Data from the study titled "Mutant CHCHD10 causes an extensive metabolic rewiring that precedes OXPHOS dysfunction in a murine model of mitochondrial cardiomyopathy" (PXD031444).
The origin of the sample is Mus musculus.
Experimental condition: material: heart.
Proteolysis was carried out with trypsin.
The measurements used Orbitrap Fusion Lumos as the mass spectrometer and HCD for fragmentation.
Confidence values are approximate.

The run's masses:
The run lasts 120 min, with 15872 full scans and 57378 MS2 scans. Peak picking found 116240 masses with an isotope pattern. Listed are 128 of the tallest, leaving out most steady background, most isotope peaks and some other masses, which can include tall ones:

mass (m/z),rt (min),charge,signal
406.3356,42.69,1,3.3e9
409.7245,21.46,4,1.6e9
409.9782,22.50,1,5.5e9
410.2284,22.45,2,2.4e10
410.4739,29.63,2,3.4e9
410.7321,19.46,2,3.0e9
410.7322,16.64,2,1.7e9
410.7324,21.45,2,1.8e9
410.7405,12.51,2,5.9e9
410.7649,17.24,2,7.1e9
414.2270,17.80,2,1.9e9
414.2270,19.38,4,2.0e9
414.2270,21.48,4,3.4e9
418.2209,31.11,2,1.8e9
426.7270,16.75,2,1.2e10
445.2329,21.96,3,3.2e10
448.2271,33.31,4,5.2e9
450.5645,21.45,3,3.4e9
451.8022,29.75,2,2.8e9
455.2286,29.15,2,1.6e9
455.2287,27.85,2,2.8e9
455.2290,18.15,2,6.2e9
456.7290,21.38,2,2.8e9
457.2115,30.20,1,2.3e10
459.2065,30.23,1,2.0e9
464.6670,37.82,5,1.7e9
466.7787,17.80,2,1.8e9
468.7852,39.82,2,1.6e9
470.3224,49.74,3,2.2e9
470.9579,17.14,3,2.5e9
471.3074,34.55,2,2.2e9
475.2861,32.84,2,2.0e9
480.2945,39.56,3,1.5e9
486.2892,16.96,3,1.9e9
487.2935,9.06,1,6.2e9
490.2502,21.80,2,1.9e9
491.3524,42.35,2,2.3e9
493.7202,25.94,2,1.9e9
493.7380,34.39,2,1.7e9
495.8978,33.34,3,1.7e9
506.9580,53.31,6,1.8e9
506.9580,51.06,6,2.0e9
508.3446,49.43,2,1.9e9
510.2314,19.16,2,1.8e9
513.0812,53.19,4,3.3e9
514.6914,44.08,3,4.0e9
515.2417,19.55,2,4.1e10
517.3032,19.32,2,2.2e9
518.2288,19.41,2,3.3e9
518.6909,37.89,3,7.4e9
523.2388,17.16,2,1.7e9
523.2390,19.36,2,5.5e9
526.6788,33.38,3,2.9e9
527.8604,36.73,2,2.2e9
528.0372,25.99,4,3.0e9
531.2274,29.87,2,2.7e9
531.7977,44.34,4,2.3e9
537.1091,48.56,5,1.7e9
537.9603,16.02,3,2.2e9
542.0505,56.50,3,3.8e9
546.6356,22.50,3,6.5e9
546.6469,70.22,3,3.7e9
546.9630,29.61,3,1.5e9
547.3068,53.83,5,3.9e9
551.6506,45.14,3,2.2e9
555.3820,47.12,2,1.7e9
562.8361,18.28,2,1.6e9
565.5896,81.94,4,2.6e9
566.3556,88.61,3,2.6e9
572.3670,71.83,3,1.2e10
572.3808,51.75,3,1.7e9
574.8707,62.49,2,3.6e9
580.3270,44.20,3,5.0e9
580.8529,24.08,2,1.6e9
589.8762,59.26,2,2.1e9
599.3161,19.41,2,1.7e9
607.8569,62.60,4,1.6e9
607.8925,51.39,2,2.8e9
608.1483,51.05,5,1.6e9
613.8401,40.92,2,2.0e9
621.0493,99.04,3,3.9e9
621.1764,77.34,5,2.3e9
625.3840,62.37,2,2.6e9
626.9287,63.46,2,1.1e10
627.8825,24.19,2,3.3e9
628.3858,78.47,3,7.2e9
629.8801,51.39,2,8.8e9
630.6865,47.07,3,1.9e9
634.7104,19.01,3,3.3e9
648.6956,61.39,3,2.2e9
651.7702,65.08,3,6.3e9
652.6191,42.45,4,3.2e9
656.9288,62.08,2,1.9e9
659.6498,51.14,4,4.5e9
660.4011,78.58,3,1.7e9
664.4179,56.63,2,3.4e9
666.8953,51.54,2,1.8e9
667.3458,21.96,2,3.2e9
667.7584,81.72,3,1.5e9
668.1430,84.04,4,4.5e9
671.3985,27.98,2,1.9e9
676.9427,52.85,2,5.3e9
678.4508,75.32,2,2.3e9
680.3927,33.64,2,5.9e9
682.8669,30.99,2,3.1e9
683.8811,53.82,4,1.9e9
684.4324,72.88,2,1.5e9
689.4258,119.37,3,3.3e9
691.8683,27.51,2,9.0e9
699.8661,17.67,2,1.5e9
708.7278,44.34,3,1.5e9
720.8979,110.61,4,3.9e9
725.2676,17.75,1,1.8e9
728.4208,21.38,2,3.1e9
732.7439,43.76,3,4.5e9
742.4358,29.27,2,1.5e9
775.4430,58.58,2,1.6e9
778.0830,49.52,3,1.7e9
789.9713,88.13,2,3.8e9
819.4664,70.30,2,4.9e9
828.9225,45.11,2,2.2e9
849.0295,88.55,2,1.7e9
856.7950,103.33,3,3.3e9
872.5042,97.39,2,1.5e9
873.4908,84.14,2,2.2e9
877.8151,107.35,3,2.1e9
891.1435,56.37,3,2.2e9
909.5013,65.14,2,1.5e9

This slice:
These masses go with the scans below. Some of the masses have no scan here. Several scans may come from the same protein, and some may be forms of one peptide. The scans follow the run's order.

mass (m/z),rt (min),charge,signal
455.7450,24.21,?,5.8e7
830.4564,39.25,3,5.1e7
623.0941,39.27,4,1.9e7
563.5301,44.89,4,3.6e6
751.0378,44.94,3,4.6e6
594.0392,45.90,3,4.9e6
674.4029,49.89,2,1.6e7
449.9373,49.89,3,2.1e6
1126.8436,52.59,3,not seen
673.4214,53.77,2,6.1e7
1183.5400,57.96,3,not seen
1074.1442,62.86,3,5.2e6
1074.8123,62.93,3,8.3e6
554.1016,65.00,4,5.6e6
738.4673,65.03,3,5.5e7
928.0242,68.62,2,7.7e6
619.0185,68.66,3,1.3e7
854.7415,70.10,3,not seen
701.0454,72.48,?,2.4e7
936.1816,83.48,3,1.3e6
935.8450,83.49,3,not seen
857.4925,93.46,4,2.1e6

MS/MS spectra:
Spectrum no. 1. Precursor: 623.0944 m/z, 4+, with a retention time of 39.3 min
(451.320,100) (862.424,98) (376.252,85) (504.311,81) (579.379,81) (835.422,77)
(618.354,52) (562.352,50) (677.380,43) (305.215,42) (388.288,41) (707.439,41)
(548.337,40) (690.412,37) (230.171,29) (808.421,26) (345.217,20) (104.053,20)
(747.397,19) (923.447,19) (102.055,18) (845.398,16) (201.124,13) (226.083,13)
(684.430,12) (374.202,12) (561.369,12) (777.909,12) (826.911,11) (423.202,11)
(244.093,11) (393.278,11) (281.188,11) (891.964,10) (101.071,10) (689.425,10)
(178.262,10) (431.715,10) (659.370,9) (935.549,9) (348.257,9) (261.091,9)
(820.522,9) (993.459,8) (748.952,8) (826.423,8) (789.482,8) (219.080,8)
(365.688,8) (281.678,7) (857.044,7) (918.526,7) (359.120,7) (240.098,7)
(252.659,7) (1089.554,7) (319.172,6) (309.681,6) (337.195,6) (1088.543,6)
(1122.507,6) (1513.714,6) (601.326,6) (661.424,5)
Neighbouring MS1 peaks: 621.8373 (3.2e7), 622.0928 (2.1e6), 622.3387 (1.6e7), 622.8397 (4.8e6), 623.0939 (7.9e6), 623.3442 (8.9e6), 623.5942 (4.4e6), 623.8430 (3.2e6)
Marked peaks: 101.071 (immonium Q) | 102.055 (immonium E) | 104.053 (immonium M) | 226.083 (int(NE-H2O)) | 244.093 (int(NE)) | 261.091 (int(ME)) | 281.678 (y2-NH3(2+)) | 305.215 (tag ion) | 348.257 (a1) | 359.120 (int(NED)) | 376.252 (b1) | 451.320 (y1) | 504.311 (b2) | 548.337 (int(K[+304.2071]D)) | 561.369 (y2-H2O) | 562.352 (y2-NH3) | 579.379 (y2) | 601.326 (b3-NH3) | 618.354 (b3) | 659.370 (int(EK[+304.2071]D-H2O)) | 661.424 (int(K[+304.2071]DL)) | 677.380 (int(EK[+304.2071]D)) | 684.430 (y6(2+)) | 689.425 (y3-H2O) | 690.412 (y3-NH3) | 707.439 (y3) | 747.397 (b4) | 748.952 (y7(2+)) | 777.909 (b8(2+)) | 789.482 (int(K[+304.2071]DLQ)) | 808.421 (int(DMEK[+304.2071])) | 820.522 (y4) | 826.423 (b9-H2O(2+)) | 826.911 (b9-NH3(2+)) | 835.422 (b9(2+)) | 845.398 (b5-NH3) | 862.424 (b5) | 891.964 (b10(2+)) | 918.526 (y5-NH3) | 935.549 (y5) | 993.459 (b6) | 1122.507 (b7)
Sequences that fit: {"[+304.2071]-AQNEDMEK[+304.2071]DLQQK[+304.2071]": "99%"}

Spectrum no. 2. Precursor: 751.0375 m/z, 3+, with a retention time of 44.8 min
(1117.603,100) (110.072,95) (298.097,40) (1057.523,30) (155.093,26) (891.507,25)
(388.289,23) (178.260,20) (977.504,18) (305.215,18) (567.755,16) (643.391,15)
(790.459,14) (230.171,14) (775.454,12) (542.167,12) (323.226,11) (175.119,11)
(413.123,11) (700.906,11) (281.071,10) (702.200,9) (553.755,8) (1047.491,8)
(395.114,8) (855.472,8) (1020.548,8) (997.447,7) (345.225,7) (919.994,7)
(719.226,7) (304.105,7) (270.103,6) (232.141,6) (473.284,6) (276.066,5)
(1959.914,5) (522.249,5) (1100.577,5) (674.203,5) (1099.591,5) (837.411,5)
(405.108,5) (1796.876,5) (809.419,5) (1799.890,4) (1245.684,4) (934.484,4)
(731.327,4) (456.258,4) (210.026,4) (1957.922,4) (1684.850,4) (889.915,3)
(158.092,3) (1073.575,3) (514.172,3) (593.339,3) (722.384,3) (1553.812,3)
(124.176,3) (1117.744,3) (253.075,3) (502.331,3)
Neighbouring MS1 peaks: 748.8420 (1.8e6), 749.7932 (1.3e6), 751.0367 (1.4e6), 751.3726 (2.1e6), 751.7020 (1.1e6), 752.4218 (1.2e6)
Marked peaks: 110.072 (immonium H) | 158.092 (y1-NH3) | 175.119 (y1) | 232.141 (y2) | 270.103 (a2) | 276.066 (int(C[+57.0215]D)) | 298.097 (b2) | 305.215 (tag ion) | 345.225 (y3) | 395.114 (b3-H2O) | 405.108 (int(C[+57.0215]DE)) | 413.123 (b3) | 456.258 (y4-NH3) | 473.284 (y4) | 514.172 (a4) | 542.167 (b4) | 567.755 (b6(2+)) | 593.339 (int(C[+57.0215]K[+304.2071])) | 643.391 (y6) | 674.203 (a5) | 702.200 (b5) | 722.384 (int(EC[+57.0215]K[+304.2071])) | 731.327 (b9(2+)) | 775.454 (y11(2+)) | 790.459 (y7) | 837.411 (int(DEC[+57.0215]K[+304.2071])) | 855.472 (y12(2+)) | 889.915 (b12(2+)) | 891.507 (y8) | 919.994 (y13(2+)) | 977.504 (y14(2+)) | 1020.548 (y9) | 1057.523 (y15(2+)) | 1099.591 (y10-H2O) | 1100.577 (y10-NH3) | 1117.603 (y10)
Sequences that fit: {"HC[+57.0215]DEC[+57.0215]K[+304.2071]PETFGLQLGR": "99%"}

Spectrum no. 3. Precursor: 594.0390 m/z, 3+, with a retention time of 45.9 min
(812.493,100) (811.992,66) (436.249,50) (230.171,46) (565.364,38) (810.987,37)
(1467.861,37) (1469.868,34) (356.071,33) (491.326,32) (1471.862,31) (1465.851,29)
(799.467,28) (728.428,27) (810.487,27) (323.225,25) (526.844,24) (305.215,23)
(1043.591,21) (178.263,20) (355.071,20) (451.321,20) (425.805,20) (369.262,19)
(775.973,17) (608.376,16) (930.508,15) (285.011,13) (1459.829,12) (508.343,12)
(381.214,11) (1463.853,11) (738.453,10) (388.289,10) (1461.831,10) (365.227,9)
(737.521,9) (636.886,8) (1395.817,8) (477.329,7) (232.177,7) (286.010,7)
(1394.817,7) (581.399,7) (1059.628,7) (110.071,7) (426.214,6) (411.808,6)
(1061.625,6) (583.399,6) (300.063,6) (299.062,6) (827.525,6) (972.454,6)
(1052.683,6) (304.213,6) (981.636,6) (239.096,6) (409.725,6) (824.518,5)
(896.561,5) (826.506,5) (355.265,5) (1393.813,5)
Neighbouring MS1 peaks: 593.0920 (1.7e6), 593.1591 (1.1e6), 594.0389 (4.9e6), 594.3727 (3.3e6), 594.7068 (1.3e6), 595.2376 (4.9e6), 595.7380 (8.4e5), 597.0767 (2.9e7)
Marked peaks: 305.215 (tag ion) | 369.262 (b1(2+)) | 425.805 (b2(2+)) | 451.321 (y1) | 491.326 (b3(2+)) | 508.343 (y2) | 526.844 (b4(2+)) | 565.364 (y3) | 608.376 (b5(2+)) | 636.886 (b6(2+)) | 728.428 (y4) | 737.521 (b1) | 799.467 (y5) | 930.508 (y6) | 981.636 (b3) | 1043.591 (y7) | 1052.683 (b4)
Sequences that fit: {"[+304.2071]-K[+304.2071]LMAYGGK[+304.2071]": "99%"}

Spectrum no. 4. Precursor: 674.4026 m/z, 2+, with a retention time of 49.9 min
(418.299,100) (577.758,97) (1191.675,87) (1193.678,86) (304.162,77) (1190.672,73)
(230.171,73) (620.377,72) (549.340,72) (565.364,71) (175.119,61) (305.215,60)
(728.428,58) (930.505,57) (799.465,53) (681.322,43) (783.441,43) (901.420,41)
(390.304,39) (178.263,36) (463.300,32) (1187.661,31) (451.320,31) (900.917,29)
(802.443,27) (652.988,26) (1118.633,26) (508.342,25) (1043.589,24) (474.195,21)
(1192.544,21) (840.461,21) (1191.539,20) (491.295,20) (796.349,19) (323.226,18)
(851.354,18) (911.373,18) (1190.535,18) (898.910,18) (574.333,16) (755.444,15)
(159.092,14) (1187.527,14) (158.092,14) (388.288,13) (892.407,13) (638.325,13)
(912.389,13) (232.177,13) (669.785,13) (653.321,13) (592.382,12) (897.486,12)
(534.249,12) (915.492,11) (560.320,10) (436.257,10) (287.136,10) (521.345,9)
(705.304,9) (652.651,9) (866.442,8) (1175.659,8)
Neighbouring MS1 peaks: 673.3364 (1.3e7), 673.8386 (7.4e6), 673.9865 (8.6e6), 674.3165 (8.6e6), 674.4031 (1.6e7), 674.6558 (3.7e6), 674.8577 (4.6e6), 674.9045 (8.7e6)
Compared with scan 3, this peptide measures about 432.30 Da lighter. Shared peaks include that scan's y1, y2, y3, y4, y5 and y6. Shifted by that mass: that scan's b3 to 549.340 (b2 here), b4 to 620.377 (b3 here).
Marked peaks: 305.215 (tag ion) | 390.304 (a1) | 418.299 (b1) | 451.320 (y1) | 508.342 (y2) | 521.345 (a2) | 549.340 (b2) | 565.364 (y3) | 592.382 (a3) | 620.377 (b3) | 728.428 (y4) | 755.444 (a4) | 783.441 (b4) | 799.465 (y5) | 840.461 (b5) | 897.486 (b6) | 930.505 (y6)
Sequences that fit: {"[+304.2071]-LMAYGGK[+304.2071]": "99%"}
Probable second peptide in the scan: [+304.2071]-WM[+15.9949]IDSRDDFTEER, 3+, precursor 673.99. Ions: 175.119 (y1) | 304.162 (y2) | 534.249 (y4) | 681.322 (y5) | 796.349 (y6) | 866.442 (b4) | 911.373 (y7)

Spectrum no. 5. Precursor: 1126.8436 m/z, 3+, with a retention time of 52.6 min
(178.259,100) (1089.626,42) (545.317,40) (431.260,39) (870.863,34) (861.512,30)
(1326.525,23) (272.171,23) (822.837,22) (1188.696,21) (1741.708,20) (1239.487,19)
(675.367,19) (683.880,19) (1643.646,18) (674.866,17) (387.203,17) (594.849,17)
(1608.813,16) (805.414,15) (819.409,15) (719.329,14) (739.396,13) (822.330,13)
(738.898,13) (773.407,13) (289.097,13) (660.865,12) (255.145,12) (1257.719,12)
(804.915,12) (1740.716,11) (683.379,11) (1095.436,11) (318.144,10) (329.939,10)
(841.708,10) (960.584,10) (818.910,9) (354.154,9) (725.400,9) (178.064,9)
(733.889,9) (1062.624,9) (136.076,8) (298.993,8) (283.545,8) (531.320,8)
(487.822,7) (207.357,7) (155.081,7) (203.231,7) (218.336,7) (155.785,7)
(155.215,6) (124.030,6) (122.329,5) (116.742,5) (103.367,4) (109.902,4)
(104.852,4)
Marked peaks: 136.076 (immonium Y) | 155.081 (int(PG)) | 255.145 (y2-NH3) | 272.171 (y2) | 289.097 (int(C[+57.0215]Q)) | 318.144 (int(PGY)) | 431.260 (b5(2+)) | 545.317 (b7(2+)) | 594.849 (b8(2+)) | 674.866 (b9(2+)) | 675.367 (b9(2+)+i) | 719.329 (y5) | 738.898 (b10(2+)) | 739.396 (b10(2+)+i) | 818.910 (b11(2+)) | 819.409 (b11(2+)+i) | 822.330 (y14(2+)) | 822.837 (y14(2+)+i) | 861.512 (b5) | 870.863 (y15(2+)) | 960.584 (b6) | 1089.626 (b7) | 1095.436 (y8) | 1188.696 (b8) | 1239.487 (y10) | 1326.525 (y11) | 1643.646 (y14) | 1740.716 (y15) | 1741.708 (y15+i)
Sequences that fit: {"[+304.2071]-RIATDVEVC[+57.0215]QC[+57.0215]PPGYSGSSC[+57.0215]ETC[+57.0215]WPR with an M+2 precursor": "95%"}

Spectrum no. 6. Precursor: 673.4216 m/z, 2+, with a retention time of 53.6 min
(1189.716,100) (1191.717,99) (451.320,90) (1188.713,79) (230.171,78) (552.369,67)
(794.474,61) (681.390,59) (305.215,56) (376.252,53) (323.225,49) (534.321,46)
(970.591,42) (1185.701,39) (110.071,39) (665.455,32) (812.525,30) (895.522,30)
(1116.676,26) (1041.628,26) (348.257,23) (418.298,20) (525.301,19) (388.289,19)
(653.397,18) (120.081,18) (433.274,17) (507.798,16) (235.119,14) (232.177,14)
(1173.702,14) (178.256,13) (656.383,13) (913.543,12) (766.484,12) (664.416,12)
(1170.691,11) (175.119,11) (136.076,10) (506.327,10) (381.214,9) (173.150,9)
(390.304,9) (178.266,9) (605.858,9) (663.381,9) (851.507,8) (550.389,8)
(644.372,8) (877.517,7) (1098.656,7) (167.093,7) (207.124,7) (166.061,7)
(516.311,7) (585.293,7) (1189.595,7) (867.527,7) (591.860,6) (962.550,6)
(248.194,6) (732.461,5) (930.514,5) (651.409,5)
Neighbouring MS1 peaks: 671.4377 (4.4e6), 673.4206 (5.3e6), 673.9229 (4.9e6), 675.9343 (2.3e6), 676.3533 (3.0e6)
Marked peaks: 120.081 (immonium F) | 305.215 (tag ion) | 348.257 (a1) | 376.252 (b1) | 433.274 (b2) | 451.320 (y1) | 506.327 (a3) | 516.311 (b3-H2O) | 534.321 (b3) | 552.369 (y2) | 653.397 (a4) | 663.381 (b4-H2O) | 664.416 (p-H2O(2+)) | 665.455 (y3) | 681.390 (b4) | 766.484 (a5) | 794.474 (b5) | 812.525 (y4) | 867.527 (a6) | 877.517 (b6-H2O) | 895.522 (b6) | 970.591 (y6)
Sequences that fit: {"[+304.2071]-AGTFLTK[+304.2071]": "99%"}

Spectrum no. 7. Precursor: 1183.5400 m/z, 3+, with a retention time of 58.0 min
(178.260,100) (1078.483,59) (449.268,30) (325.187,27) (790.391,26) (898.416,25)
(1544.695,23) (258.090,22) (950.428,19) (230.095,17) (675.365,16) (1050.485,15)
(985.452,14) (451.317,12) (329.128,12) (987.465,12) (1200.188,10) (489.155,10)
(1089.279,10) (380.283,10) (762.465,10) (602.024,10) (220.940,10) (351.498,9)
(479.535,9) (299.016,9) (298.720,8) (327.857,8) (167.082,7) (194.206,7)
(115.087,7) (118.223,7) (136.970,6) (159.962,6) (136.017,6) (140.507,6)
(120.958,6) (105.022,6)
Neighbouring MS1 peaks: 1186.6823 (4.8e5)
Marked peaks: 325.187 (int(PLN)) | 329.128 (int(PC[+57.0215]A)) | 449.268 (b2) | 489.155 (int(PC[+57.0215]AC[+57.0215])) | 675.365 (b4) | 790.391 (b5) | 898.416 (y7) | 950.428 (b6) | 985.452 (y8) | 1050.485 (a7) | 1078.483 (b7) | 1544.695 (y13)
Sequences that fit: {"[+304.2071]-GSPEDC[+57.0215]QPC[+57.0215]AC[+57.0215]PLNIPSNNFSPTC[+57.0215]HLDR with an M+1 precursor": "85%"}

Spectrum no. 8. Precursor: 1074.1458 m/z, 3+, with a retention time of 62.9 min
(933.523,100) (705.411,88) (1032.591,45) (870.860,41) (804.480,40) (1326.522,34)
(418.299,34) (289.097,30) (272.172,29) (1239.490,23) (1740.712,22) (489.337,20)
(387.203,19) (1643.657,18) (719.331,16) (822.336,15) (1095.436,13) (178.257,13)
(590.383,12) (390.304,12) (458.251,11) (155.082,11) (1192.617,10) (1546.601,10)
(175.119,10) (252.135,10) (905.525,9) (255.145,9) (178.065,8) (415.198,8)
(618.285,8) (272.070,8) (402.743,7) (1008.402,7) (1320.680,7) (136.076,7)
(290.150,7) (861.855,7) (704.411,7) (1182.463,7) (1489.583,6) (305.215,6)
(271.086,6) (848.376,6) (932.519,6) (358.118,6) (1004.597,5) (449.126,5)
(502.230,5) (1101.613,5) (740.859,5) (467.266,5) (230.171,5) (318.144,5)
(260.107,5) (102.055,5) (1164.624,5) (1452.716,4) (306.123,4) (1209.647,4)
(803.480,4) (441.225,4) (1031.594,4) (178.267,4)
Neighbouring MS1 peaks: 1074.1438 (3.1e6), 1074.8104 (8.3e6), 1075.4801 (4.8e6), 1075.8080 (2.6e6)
Marked peaks: 102.055 (immonium E) | 136.076 (immonium Y) | 155.082 (int(PG)) | 175.119 (y1) | 252.135 (int(PPG)) | 255.145 (y2-NH3) | 260.107 (int(VC[+57.0215])) | 272.172 (y2) | 289.097 (int(C[+57.0215]Q)) | 305.215 (tag ion) | 318.144 (int(PGY)) | 390.304 (a1) | 415.198 (int(PPGY)) | 418.299 (b1) | 441.225 (y3-NH3) | 449.126 (int(C[+57.0215]QC[+57.0215])) | 458.251 (y3) | 489.337 (b2) | 502.230 (int(PPGYS)) | 590.383 (b3) | 618.285 (y4) | 705.411 (b4) | 719.331 (y5) | 804.480 (b5) | 822.336 (y14(2+)) | 848.376 (y6) | 861.855 (y15-H2O(2+)) | 870.860 (y15(2+)) | 905.525 (a6) | 933.523 (b6) | 1004.597 (a7) | 1008.402 (y7) | 1032.591 (b7) | 1095.436 (y8) | 1164.624 (a8) | 1182.463 (y9) | 1192.617 (b8) | 1239.490 (y10) | 1320.680 (b9) | 1326.522 (y11) | 1489.583 (y12) | 1546.601 (y13) | 1643.657 (y14) | 1740.712 (y15)
Sequences that fit: {"[+304.2071]-IATDVEVC[+57.0215]QC[+57.0215]PPGYSGSSC[+57.0215]ETC[+57.0215]WPR": "99%"}

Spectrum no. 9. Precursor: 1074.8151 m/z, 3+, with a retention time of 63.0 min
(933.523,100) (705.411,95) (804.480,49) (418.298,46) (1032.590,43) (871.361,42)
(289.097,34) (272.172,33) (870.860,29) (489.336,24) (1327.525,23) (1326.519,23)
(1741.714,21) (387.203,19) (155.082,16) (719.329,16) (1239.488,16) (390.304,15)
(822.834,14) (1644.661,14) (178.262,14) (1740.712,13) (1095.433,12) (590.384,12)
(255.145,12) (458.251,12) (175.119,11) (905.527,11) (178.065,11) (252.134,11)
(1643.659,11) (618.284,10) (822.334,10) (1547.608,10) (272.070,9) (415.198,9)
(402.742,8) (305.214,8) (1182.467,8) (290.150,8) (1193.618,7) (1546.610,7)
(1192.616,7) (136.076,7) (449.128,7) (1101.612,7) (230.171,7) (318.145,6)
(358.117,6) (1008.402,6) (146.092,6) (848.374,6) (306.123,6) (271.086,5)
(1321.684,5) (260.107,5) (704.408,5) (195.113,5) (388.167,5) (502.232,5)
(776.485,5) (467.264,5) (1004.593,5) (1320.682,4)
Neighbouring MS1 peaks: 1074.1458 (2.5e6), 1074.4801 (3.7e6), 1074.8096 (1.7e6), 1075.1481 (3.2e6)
Marked peaks: 136.076 (immonium Y) | 155.082 (int(PG)) | 175.119 (y1) | 195.113 (int(PP)) | 252.134 (int(PPG)) | 255.145 (y2-NH3) | 260.107 (int(VC[+57.0215])) | 272.172 (y2) | 289.097 (int(C[+57.0215]Q)) | 305.214 (tag ion) | 318.145 (int(PGY)) | 388.167 (int(VC[+57.0215]Q)) | 390.304 (a1) | 415.198 (int(PPGY)) | 418.298 (b1) | 449.128 (int(C[+57.0215]QC[+57.0215])) | 458.251 (y3) | 489.336 (b2) | 502.232 (int(PPGYS)) | 590.384 (b3) | 618.284 (y4) | 705.411 (b4) | 719.329 (y5) | 776.485 (a5) | 804.480 (b5) | 822.334 (y14(2+)) | 822.834 (y14(2+)+i) | 848.374 (y6) | 870.860 (y15(2+)) | 871.361 (y15(2+)+i) | 905.527 (a6) | 933.523 (b6) | 1004.593 (a7) | 1008.402 (y7) | 1032.590 (b7) | 1095.433 (y8) | 1182.467 (y9) | 1192.616 (b8) | 1193.618 (b8+i) | 1239.488 (y10) | 1320.682 (b9) | 1321.684 (b9+i) | 1326.519 (y11) | 1327.525 (y11+i) | 1546.610 (y13) | 1547.608 (y13+i) | 1643.659 (y14) | 1644.661 (y14+i) | 1740.712 (y15) | 1741.714 (y15+i)
Sequences that fit: {"[+304.2071]-IATDVEVC[+57.0215]QC[+57.0215]PPGYSGSSC[+57.0215]ETC[+57.0215]WPR with an M+2 precursor": "99%"}

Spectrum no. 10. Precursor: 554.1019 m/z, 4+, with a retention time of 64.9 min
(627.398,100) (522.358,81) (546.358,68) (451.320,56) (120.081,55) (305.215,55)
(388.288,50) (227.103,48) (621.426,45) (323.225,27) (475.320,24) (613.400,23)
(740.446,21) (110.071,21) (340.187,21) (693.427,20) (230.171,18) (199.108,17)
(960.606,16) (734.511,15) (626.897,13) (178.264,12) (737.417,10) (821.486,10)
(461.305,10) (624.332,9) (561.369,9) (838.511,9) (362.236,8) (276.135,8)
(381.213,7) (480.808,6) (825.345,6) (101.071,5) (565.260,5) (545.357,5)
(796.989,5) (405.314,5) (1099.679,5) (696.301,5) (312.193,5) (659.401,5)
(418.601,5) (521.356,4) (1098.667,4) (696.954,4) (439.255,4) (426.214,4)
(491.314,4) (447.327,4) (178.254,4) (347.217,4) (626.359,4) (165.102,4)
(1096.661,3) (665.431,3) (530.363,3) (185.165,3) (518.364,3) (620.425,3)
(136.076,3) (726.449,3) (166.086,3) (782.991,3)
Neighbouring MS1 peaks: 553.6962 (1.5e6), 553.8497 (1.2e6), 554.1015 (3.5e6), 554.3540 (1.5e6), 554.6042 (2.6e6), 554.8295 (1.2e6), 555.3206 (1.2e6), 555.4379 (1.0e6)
Marked peaks: 101.071 (immonium Q) | 120.081 (immonium F) | 199.108 (int(PE-CO)) | 227.103 (int(PE)) | 276.135 (int(FQ)) | 305.215 (tag ion) | 340.187 (int(PEI)) | 362.236 (b1) | 439.255 (int(PEIV)) | 447.327 (a2) | 451.320 (y1) | 475.320 (b2) | 480.808 (y6(2+)) | 518.364 (a3) | 522.358 (y2) | 530.363 (int(K[+304.2071]P)) | 546.358 (b3) | 561.369 (int(QK[+304.2071])) | 621.426 (y3) | 627.398 (b6(2+)) | 659.401 (int(K[+304.2071]PE)) | 665.431 (a4) | 693.427 (b4) | 696.954 (y7(2+)) | 734.511 (y4) | 740.446 (b8(2+)) | 796.989 (b9(2+)) | 821.486 (b5) | 960.606 (y6)
Sequences that fit: {"[+304.2071]-GIAFQK[+304.2071]PEIVAK[+304.2071]": "99%"}

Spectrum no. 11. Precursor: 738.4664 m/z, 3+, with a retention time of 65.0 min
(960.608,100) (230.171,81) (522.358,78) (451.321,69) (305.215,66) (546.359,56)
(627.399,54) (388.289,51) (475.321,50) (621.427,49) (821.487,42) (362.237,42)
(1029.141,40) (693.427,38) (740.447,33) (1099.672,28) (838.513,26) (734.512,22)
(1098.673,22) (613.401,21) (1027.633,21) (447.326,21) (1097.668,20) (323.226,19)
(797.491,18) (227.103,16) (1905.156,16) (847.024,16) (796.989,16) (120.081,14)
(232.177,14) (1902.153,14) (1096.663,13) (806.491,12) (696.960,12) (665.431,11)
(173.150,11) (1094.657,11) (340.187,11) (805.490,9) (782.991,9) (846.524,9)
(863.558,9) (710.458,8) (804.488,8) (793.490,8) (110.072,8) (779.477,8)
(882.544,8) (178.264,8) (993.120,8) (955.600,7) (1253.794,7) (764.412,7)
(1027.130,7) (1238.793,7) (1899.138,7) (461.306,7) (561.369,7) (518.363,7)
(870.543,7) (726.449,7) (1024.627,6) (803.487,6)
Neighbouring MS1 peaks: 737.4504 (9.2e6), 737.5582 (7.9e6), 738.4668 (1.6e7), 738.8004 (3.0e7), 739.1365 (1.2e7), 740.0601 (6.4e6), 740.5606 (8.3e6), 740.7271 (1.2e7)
Same neutral mass as scan 10, at another charge and at about the same time. The peaks in common include that scan's b8(2+), b9(2+), y1, y2, y3, y4, y6 and y7(2+).
Marked peaks: 120.081 (immonium F) | 227.103 (int(PE)) | 305.215 (tag ion) | 340.187 (int(PEI)) | 362.237 (b1) | 447.326 (a2) | 451.321 (y1) | 475.321 (b2) | 518.363 (a3) | 522.358 (y2) | 546.359 (b3) | 561.369 (int(QK[+304.2071])) | 621.427 (y3) | 627.399 (b6(2+)) | 665.431 (a4) | 693.427 (b4) | 696.960 (y7(2+)) | 734.512 (y4) | 740.447 (b8(2+)) | 779.477 (int(AFQK[+304.2071])) | 793.490 (a5) | 796.989 (b9(2+)) | 797.491 (b9(2+)+i) | 805.490 (int(FQK[+304.2071]P)) | 821.487 (b5) | 846.524 (b10(2+)) | 847.024 (b10(2+)+i) | 863.558 (y5) | 960.608 (y6) | 1253.794 (b6)
Sequences that fit: {"[+304.2071]-GIAFQK[+304.2071]PEIVAK[+304.2071]": "99%"}

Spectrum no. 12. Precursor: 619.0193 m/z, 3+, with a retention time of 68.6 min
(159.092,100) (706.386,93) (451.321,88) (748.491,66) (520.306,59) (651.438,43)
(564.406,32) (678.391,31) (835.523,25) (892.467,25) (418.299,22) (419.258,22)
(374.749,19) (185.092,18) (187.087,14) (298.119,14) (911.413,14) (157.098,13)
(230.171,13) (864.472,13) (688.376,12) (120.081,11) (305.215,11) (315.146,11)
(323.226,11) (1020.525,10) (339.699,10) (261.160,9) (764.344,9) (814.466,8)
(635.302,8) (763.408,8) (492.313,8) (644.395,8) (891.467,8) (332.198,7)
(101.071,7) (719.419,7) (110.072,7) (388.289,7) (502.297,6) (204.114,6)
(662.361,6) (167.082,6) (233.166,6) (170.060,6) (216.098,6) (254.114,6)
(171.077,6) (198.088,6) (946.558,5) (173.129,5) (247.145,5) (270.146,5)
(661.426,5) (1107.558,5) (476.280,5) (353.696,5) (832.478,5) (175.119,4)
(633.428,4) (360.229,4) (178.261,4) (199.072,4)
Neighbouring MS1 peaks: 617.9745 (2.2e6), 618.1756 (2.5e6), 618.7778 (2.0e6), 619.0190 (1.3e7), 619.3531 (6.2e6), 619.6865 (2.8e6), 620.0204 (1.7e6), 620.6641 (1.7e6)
Marked peaks: 101.071 (immonium Q) | 157.098 (int(SP-CO)) | 159.092 (immonium W) | 167.082 (int(SP-H2O)) | 185.092 (int(SP)) | 198.088 (int(QS-H2O)) | 216.098 (int(QS)) | 305.215 (tag ion) | 315.146 (int(WQ)) | 374.749 (y4(2+)) | 419.258 (b1) | 451.321 (y1) | 492.313 (a2) | 502.297 (b2-H2O) | 520.306 (b2) | 564.406 (y2) | 633.428 (y3-H2O) | 651.438 (y3) | 678.391 (a3) | 688.376 (b3-H2O) | 706.386 (b3) | 748.491 (y4) | 835.523 (y5) | 864.472 (a4) | 892.467 (b4) | 946.558 (y6-NH3) | 1020.525 (b5) | 1107.558 (b6)
Sequences that fit: {"[+304.2071]-NTWWQSPSIK[+304.2071]": "99%"}

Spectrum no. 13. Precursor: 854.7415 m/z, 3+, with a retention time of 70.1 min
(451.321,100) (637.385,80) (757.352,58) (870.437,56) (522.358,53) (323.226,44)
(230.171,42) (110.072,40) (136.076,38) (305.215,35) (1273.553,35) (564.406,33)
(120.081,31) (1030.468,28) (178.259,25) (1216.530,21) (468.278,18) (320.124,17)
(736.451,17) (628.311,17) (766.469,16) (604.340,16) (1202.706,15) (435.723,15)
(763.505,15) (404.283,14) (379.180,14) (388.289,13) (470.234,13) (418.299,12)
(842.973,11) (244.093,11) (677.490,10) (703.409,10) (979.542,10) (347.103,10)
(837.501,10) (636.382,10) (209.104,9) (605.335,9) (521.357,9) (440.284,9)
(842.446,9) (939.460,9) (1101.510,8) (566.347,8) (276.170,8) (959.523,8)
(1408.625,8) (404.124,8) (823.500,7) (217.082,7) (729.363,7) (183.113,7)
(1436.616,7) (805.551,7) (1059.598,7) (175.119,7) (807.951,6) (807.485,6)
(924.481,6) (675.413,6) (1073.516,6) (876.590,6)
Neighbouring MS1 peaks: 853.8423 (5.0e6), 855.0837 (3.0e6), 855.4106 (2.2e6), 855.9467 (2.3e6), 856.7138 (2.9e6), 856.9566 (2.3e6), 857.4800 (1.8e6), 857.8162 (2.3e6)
Marked peaks: 120.081 (immonium F) | 136.076 (immonium Y) | 244.093 (int(ADG)) | 305.215 (tag ion) | 320.124 (int(FGD)) | 347.103 (int(C[+57.0215]AD)) | 404.124 (int(C[+57.0215]ADG)) | 440.284 (a1) | 451.321 (y1) | 468.278 (b1) | 522.358 (y2) | 628.311 (b2) | 637.385 (y3) | 729.363 (a3) | 736.451 (y4) | 757.352 (b3) | 807.485 (y5) | 842.446 (a4) | 870.437 (b4) | 979.542 (y7) | 1030.468 (b5) | 1073.516 (a6) | 1101.510 (b6) | 1216.530 (b7) | 1273.553 (b8) | 1408.625 (a9) | 1436.616 (b9)
Sequences that fit: {"[+304.2071]-YC[+57.0215]ELC[+57.0215]ADGYFGDAVN[+0.9840]AK[+304.2071]": "99%"}

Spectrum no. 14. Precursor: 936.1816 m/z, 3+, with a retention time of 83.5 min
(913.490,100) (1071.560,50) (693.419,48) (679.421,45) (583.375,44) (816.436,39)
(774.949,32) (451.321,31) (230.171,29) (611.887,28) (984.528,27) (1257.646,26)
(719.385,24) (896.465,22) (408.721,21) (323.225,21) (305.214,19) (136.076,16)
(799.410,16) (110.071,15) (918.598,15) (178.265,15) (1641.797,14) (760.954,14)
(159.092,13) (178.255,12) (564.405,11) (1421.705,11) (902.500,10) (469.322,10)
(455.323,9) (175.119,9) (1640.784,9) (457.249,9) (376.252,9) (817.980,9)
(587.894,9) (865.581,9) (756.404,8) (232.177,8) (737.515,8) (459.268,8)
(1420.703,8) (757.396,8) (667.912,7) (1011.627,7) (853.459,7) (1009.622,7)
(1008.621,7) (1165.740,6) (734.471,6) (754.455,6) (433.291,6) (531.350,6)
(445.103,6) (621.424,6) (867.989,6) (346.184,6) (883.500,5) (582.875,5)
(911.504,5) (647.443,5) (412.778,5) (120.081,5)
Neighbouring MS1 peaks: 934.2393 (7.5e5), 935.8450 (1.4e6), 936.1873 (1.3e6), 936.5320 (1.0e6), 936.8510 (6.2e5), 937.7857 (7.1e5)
Marked peaks: 136.076 (immonium Y) | 159.092 (immonium W) | 175.119 (y1) | 305.214 (tag ion) | 346.184 (y3) | 408.721 (y7(2+)) | 412.778 (b2(2+)) | 457.249 (y8(2+)) | 459.268 (y4) | 469.322 (b3(2+)) | 583.375 (b5(2+)) | 611.887 (b6(2+)) | 693.419 (b7(2+)) | 719.385 (y6) | 737.515 (b1) | 774.949 (b8(2+)) | 799.410 (y7-NH3) | 816.436 (y7) | 867.989 (b9(2+)) | 896.465 (y8-NH3) | 902.500 (b10-H2O(2+)) | 911.504 (b10(2+)) | 913.490 (y8) | 984.528 (y9) | 1071.560 (y10) | 1165.740 (b5) | 1257.646 (y11) | 1420.703 (y12) | 1421.705 (y12+i) | 1640.784 (y14) | 1641.797 (y14+i)
Sequences that fit: {"[+304.2071]-K[+304.2071]SLLDGYYWSAPPPYLGNR with an M+1 precursor": "99%"}

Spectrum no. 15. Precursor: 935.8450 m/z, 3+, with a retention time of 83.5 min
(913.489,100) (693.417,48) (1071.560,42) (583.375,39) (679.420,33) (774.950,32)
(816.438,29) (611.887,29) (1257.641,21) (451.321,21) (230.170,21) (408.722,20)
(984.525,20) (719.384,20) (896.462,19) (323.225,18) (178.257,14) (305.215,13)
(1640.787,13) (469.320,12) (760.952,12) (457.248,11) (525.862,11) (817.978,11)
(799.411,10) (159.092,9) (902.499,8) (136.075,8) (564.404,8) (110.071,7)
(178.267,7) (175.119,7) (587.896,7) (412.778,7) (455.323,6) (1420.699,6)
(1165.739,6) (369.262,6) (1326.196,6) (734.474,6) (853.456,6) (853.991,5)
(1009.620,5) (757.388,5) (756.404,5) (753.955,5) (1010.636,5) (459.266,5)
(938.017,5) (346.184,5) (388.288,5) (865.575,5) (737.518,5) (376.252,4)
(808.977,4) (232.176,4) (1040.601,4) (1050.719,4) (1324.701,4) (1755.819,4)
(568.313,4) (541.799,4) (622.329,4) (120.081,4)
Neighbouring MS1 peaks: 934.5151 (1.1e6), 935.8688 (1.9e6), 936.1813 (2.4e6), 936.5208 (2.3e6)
Marked peaks: 136.075 (immonium Y) | 159.092 (immonium W) | 175.119 (y1) | 305.215 (tag ion) | 346.184 (y3) | 369.262 (b1(2+)) | 408.722 (y7(2+)) | 412.778 (b2(2+)) | 457.248 (y8(2+)) | 459.266 (y4) | 469.320 (b3(2+)) | 525.862 (b4(2+)) | 568.313 (int(PPPYL)) | 583.375 (b5(2+)) | 611.887 (b6(2+)) | 622.329 (y5) | 693.417 (b7(2+)) | 719.384 (y6) | 737.518 (b1) | 774.950 (b8(2+)) | 799.411 (y7-NH3) | 816.438 (y7) | 896.462 (y8-NH3) | 902.499 (b10-H2O(2+)) | 913.489 (y8) | 938.017 (b11-H2O(2+)) | 984.525 (y9) | 1050.719 (b4) | 1071.560 (y10) | 1165.739 (b5) | 1257.641 (y11) | 1420.699 (y12) | 1640.787 (y14) | 1755.819 (y15)
Sequences that fit: {"[+304.2071]-K[+304.2071]SLLDGYYWSAPPPYLGNR": "99%"}

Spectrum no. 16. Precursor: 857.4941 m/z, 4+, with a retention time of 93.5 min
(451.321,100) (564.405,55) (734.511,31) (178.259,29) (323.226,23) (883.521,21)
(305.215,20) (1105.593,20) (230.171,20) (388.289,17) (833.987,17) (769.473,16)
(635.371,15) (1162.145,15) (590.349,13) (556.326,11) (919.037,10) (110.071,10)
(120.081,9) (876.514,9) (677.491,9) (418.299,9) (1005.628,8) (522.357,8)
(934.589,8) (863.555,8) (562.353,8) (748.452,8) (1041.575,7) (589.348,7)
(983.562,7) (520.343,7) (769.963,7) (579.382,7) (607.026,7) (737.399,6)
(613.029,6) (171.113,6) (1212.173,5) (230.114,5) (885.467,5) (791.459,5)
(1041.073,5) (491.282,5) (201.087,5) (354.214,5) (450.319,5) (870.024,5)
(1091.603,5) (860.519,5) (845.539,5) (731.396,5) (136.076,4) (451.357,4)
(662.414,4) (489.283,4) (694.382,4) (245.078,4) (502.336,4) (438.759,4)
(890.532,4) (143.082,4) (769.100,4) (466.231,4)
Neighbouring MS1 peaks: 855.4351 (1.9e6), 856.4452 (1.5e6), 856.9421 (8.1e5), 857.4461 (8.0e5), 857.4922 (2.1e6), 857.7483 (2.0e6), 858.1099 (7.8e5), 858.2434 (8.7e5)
Marked peaks: 143.082 (int(AA)) | 171.113 (int(VA)) | 201.087 (int(AE)) | 230.114 (int(QT)) | 245.078 (int(ED)) | 305.215 (tag ion) | 438.759 (b5(2+)) | 451.321 (y1) | 489.283 (b6(2+)) | 502.336 (b2-H2O) | 520.343 (b2) | 556.326 (b9(3+)) | 562.353 (int(K[+304.2071]E)) | 564.405 (y2) | 589.348 (b10(3+)) | 613.029 (b11(3+)) | 635.371 (b3) | 662.414 (int(TQK[+304.2071])) | 677.491 (y3) | 694.382 (b13(3+)) | 734.511 (y4) | 737.399 (b14(3+)) | 748.452 (b4) | 769.473 (b8(2+)) | 791.459 (int(TQK[+304.2071]E)) | 833.987 (b9(2+)) | 845.539 (y5-H2O) | 863.555 (y5) | 876.514 (b5) | 883.521 (b10(2+)) | 919.037 (b11(2+)) | 934.589 (y6) | 983.562 (b12(2+)) | 1005.628 (y7) | 1041.073 (b13(2+)) | 1041.575 (b13(2+)+i) | 1105.593 (b14(2+)) | 1162.145 (b15(2+))
Sequences that fit: {"SK[+304.2071]DLQTQK[+304.2071]EVAEDELVAAEGLLK[+304.2071]": "99%"}

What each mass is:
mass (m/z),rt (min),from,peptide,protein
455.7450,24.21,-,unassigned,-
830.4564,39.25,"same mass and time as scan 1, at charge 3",[+304.2071]-AQNEDMEK[+304.2071]DLQQK[+304.2071],Lama2
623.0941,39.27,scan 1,[+304.2071]-AQNEDMEK[+304.2071]DLQQK[+304.2071],Lama2
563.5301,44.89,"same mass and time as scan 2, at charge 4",HC[+57.0215]DEC[+57.0215]K[+304.2071]PETFGLQLGR,Lama2
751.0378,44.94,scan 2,HC[+57.0215]DEC[+57.0215]K[+304.2071]PETFGLQLGR,Lama2
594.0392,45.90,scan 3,[+304.2071]-K[+304.2071]LMAYGGK[+304.2071],Lama2
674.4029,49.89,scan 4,[+304.2071]-LMAYGGK[+304.2071],Lama2
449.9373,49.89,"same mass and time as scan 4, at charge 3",[+304.2071]-LMAYGGK[+304.2071],Lama2
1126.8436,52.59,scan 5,[+304.2071]-RIATDVEVC[+57.0215]QC[+57.0215]PPGYSGSSC[+57.0215]ETC[+57.0215]WPR with an M+2 precursor,Lama2
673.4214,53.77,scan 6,[+304.2071]-AGTFLTK[+304.2071],Lama2
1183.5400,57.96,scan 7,[+304.2071]-GSPEDC[+57.0215]QPC[+57.0215]AC[+57.0215]PLNIPSNNFSPTC[+57.0215]HLDR with an M+1 precursor,Lama2
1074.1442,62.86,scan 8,[+304.2071]-IATDVEVC[+57.0215]QC[+57.0215]PPGYSGSSC[+57.0215]ETC[+57.0215]WPR,Lama2
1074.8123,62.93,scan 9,[+304.2071]-IATDVEVC[+57.0215]QC[+57.0215]PPGYSGSSC[+57.0215]ETC[+57.0215]WPR with an M+2 precursor,Lama2
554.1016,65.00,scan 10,[+304.2071]-GIAFQK[+304.2071]PEIVAK[+304.2071],Lama2
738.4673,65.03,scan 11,[+304.2071]-GIAFQK[+304.2071]PEIVAK[+304.2071],Lama2
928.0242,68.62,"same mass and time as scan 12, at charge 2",[+304.2071]-NTWWQSPSIK[+304.2071],Lama2
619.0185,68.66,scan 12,[+304.2071]-NTWWQSPSIK[+304.2071],Lama2
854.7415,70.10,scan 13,[+304.2071]-YC[+57.0215]ELC[+57.0215]ADGYFGDAVN[+0.9840]AK[+304.2071],Lama2
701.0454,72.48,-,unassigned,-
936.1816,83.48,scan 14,[+304.2071]-K[+304.2071]SLLDGYYWSAPPPYLGNR with an M+1 precursor,Lama2
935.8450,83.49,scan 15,[+304.2071]-K[+304.2071]SLLDGYYWSAPPPYLGNR,Lama2
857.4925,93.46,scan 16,SK[+304.2071]DLQTQK[+304.2071]EVAEDELVAAEGLLK[+304.2071],Lama2

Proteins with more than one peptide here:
- Scans 1, 2, 3, 4, 5, 6, 7, 8, 9, 10, 11, 12, 13, 14, 15 and 16: 13 peptides of Laminin subunit alpha-2 (Lama2, Q60675). These scans cover residues 103-112, 328-334, 572-590, 712-737, 795-822, 893-909, 943-958, 1205-1216, 1241-1248, 1726-1748 and 1759-1771 of its 3118 residues.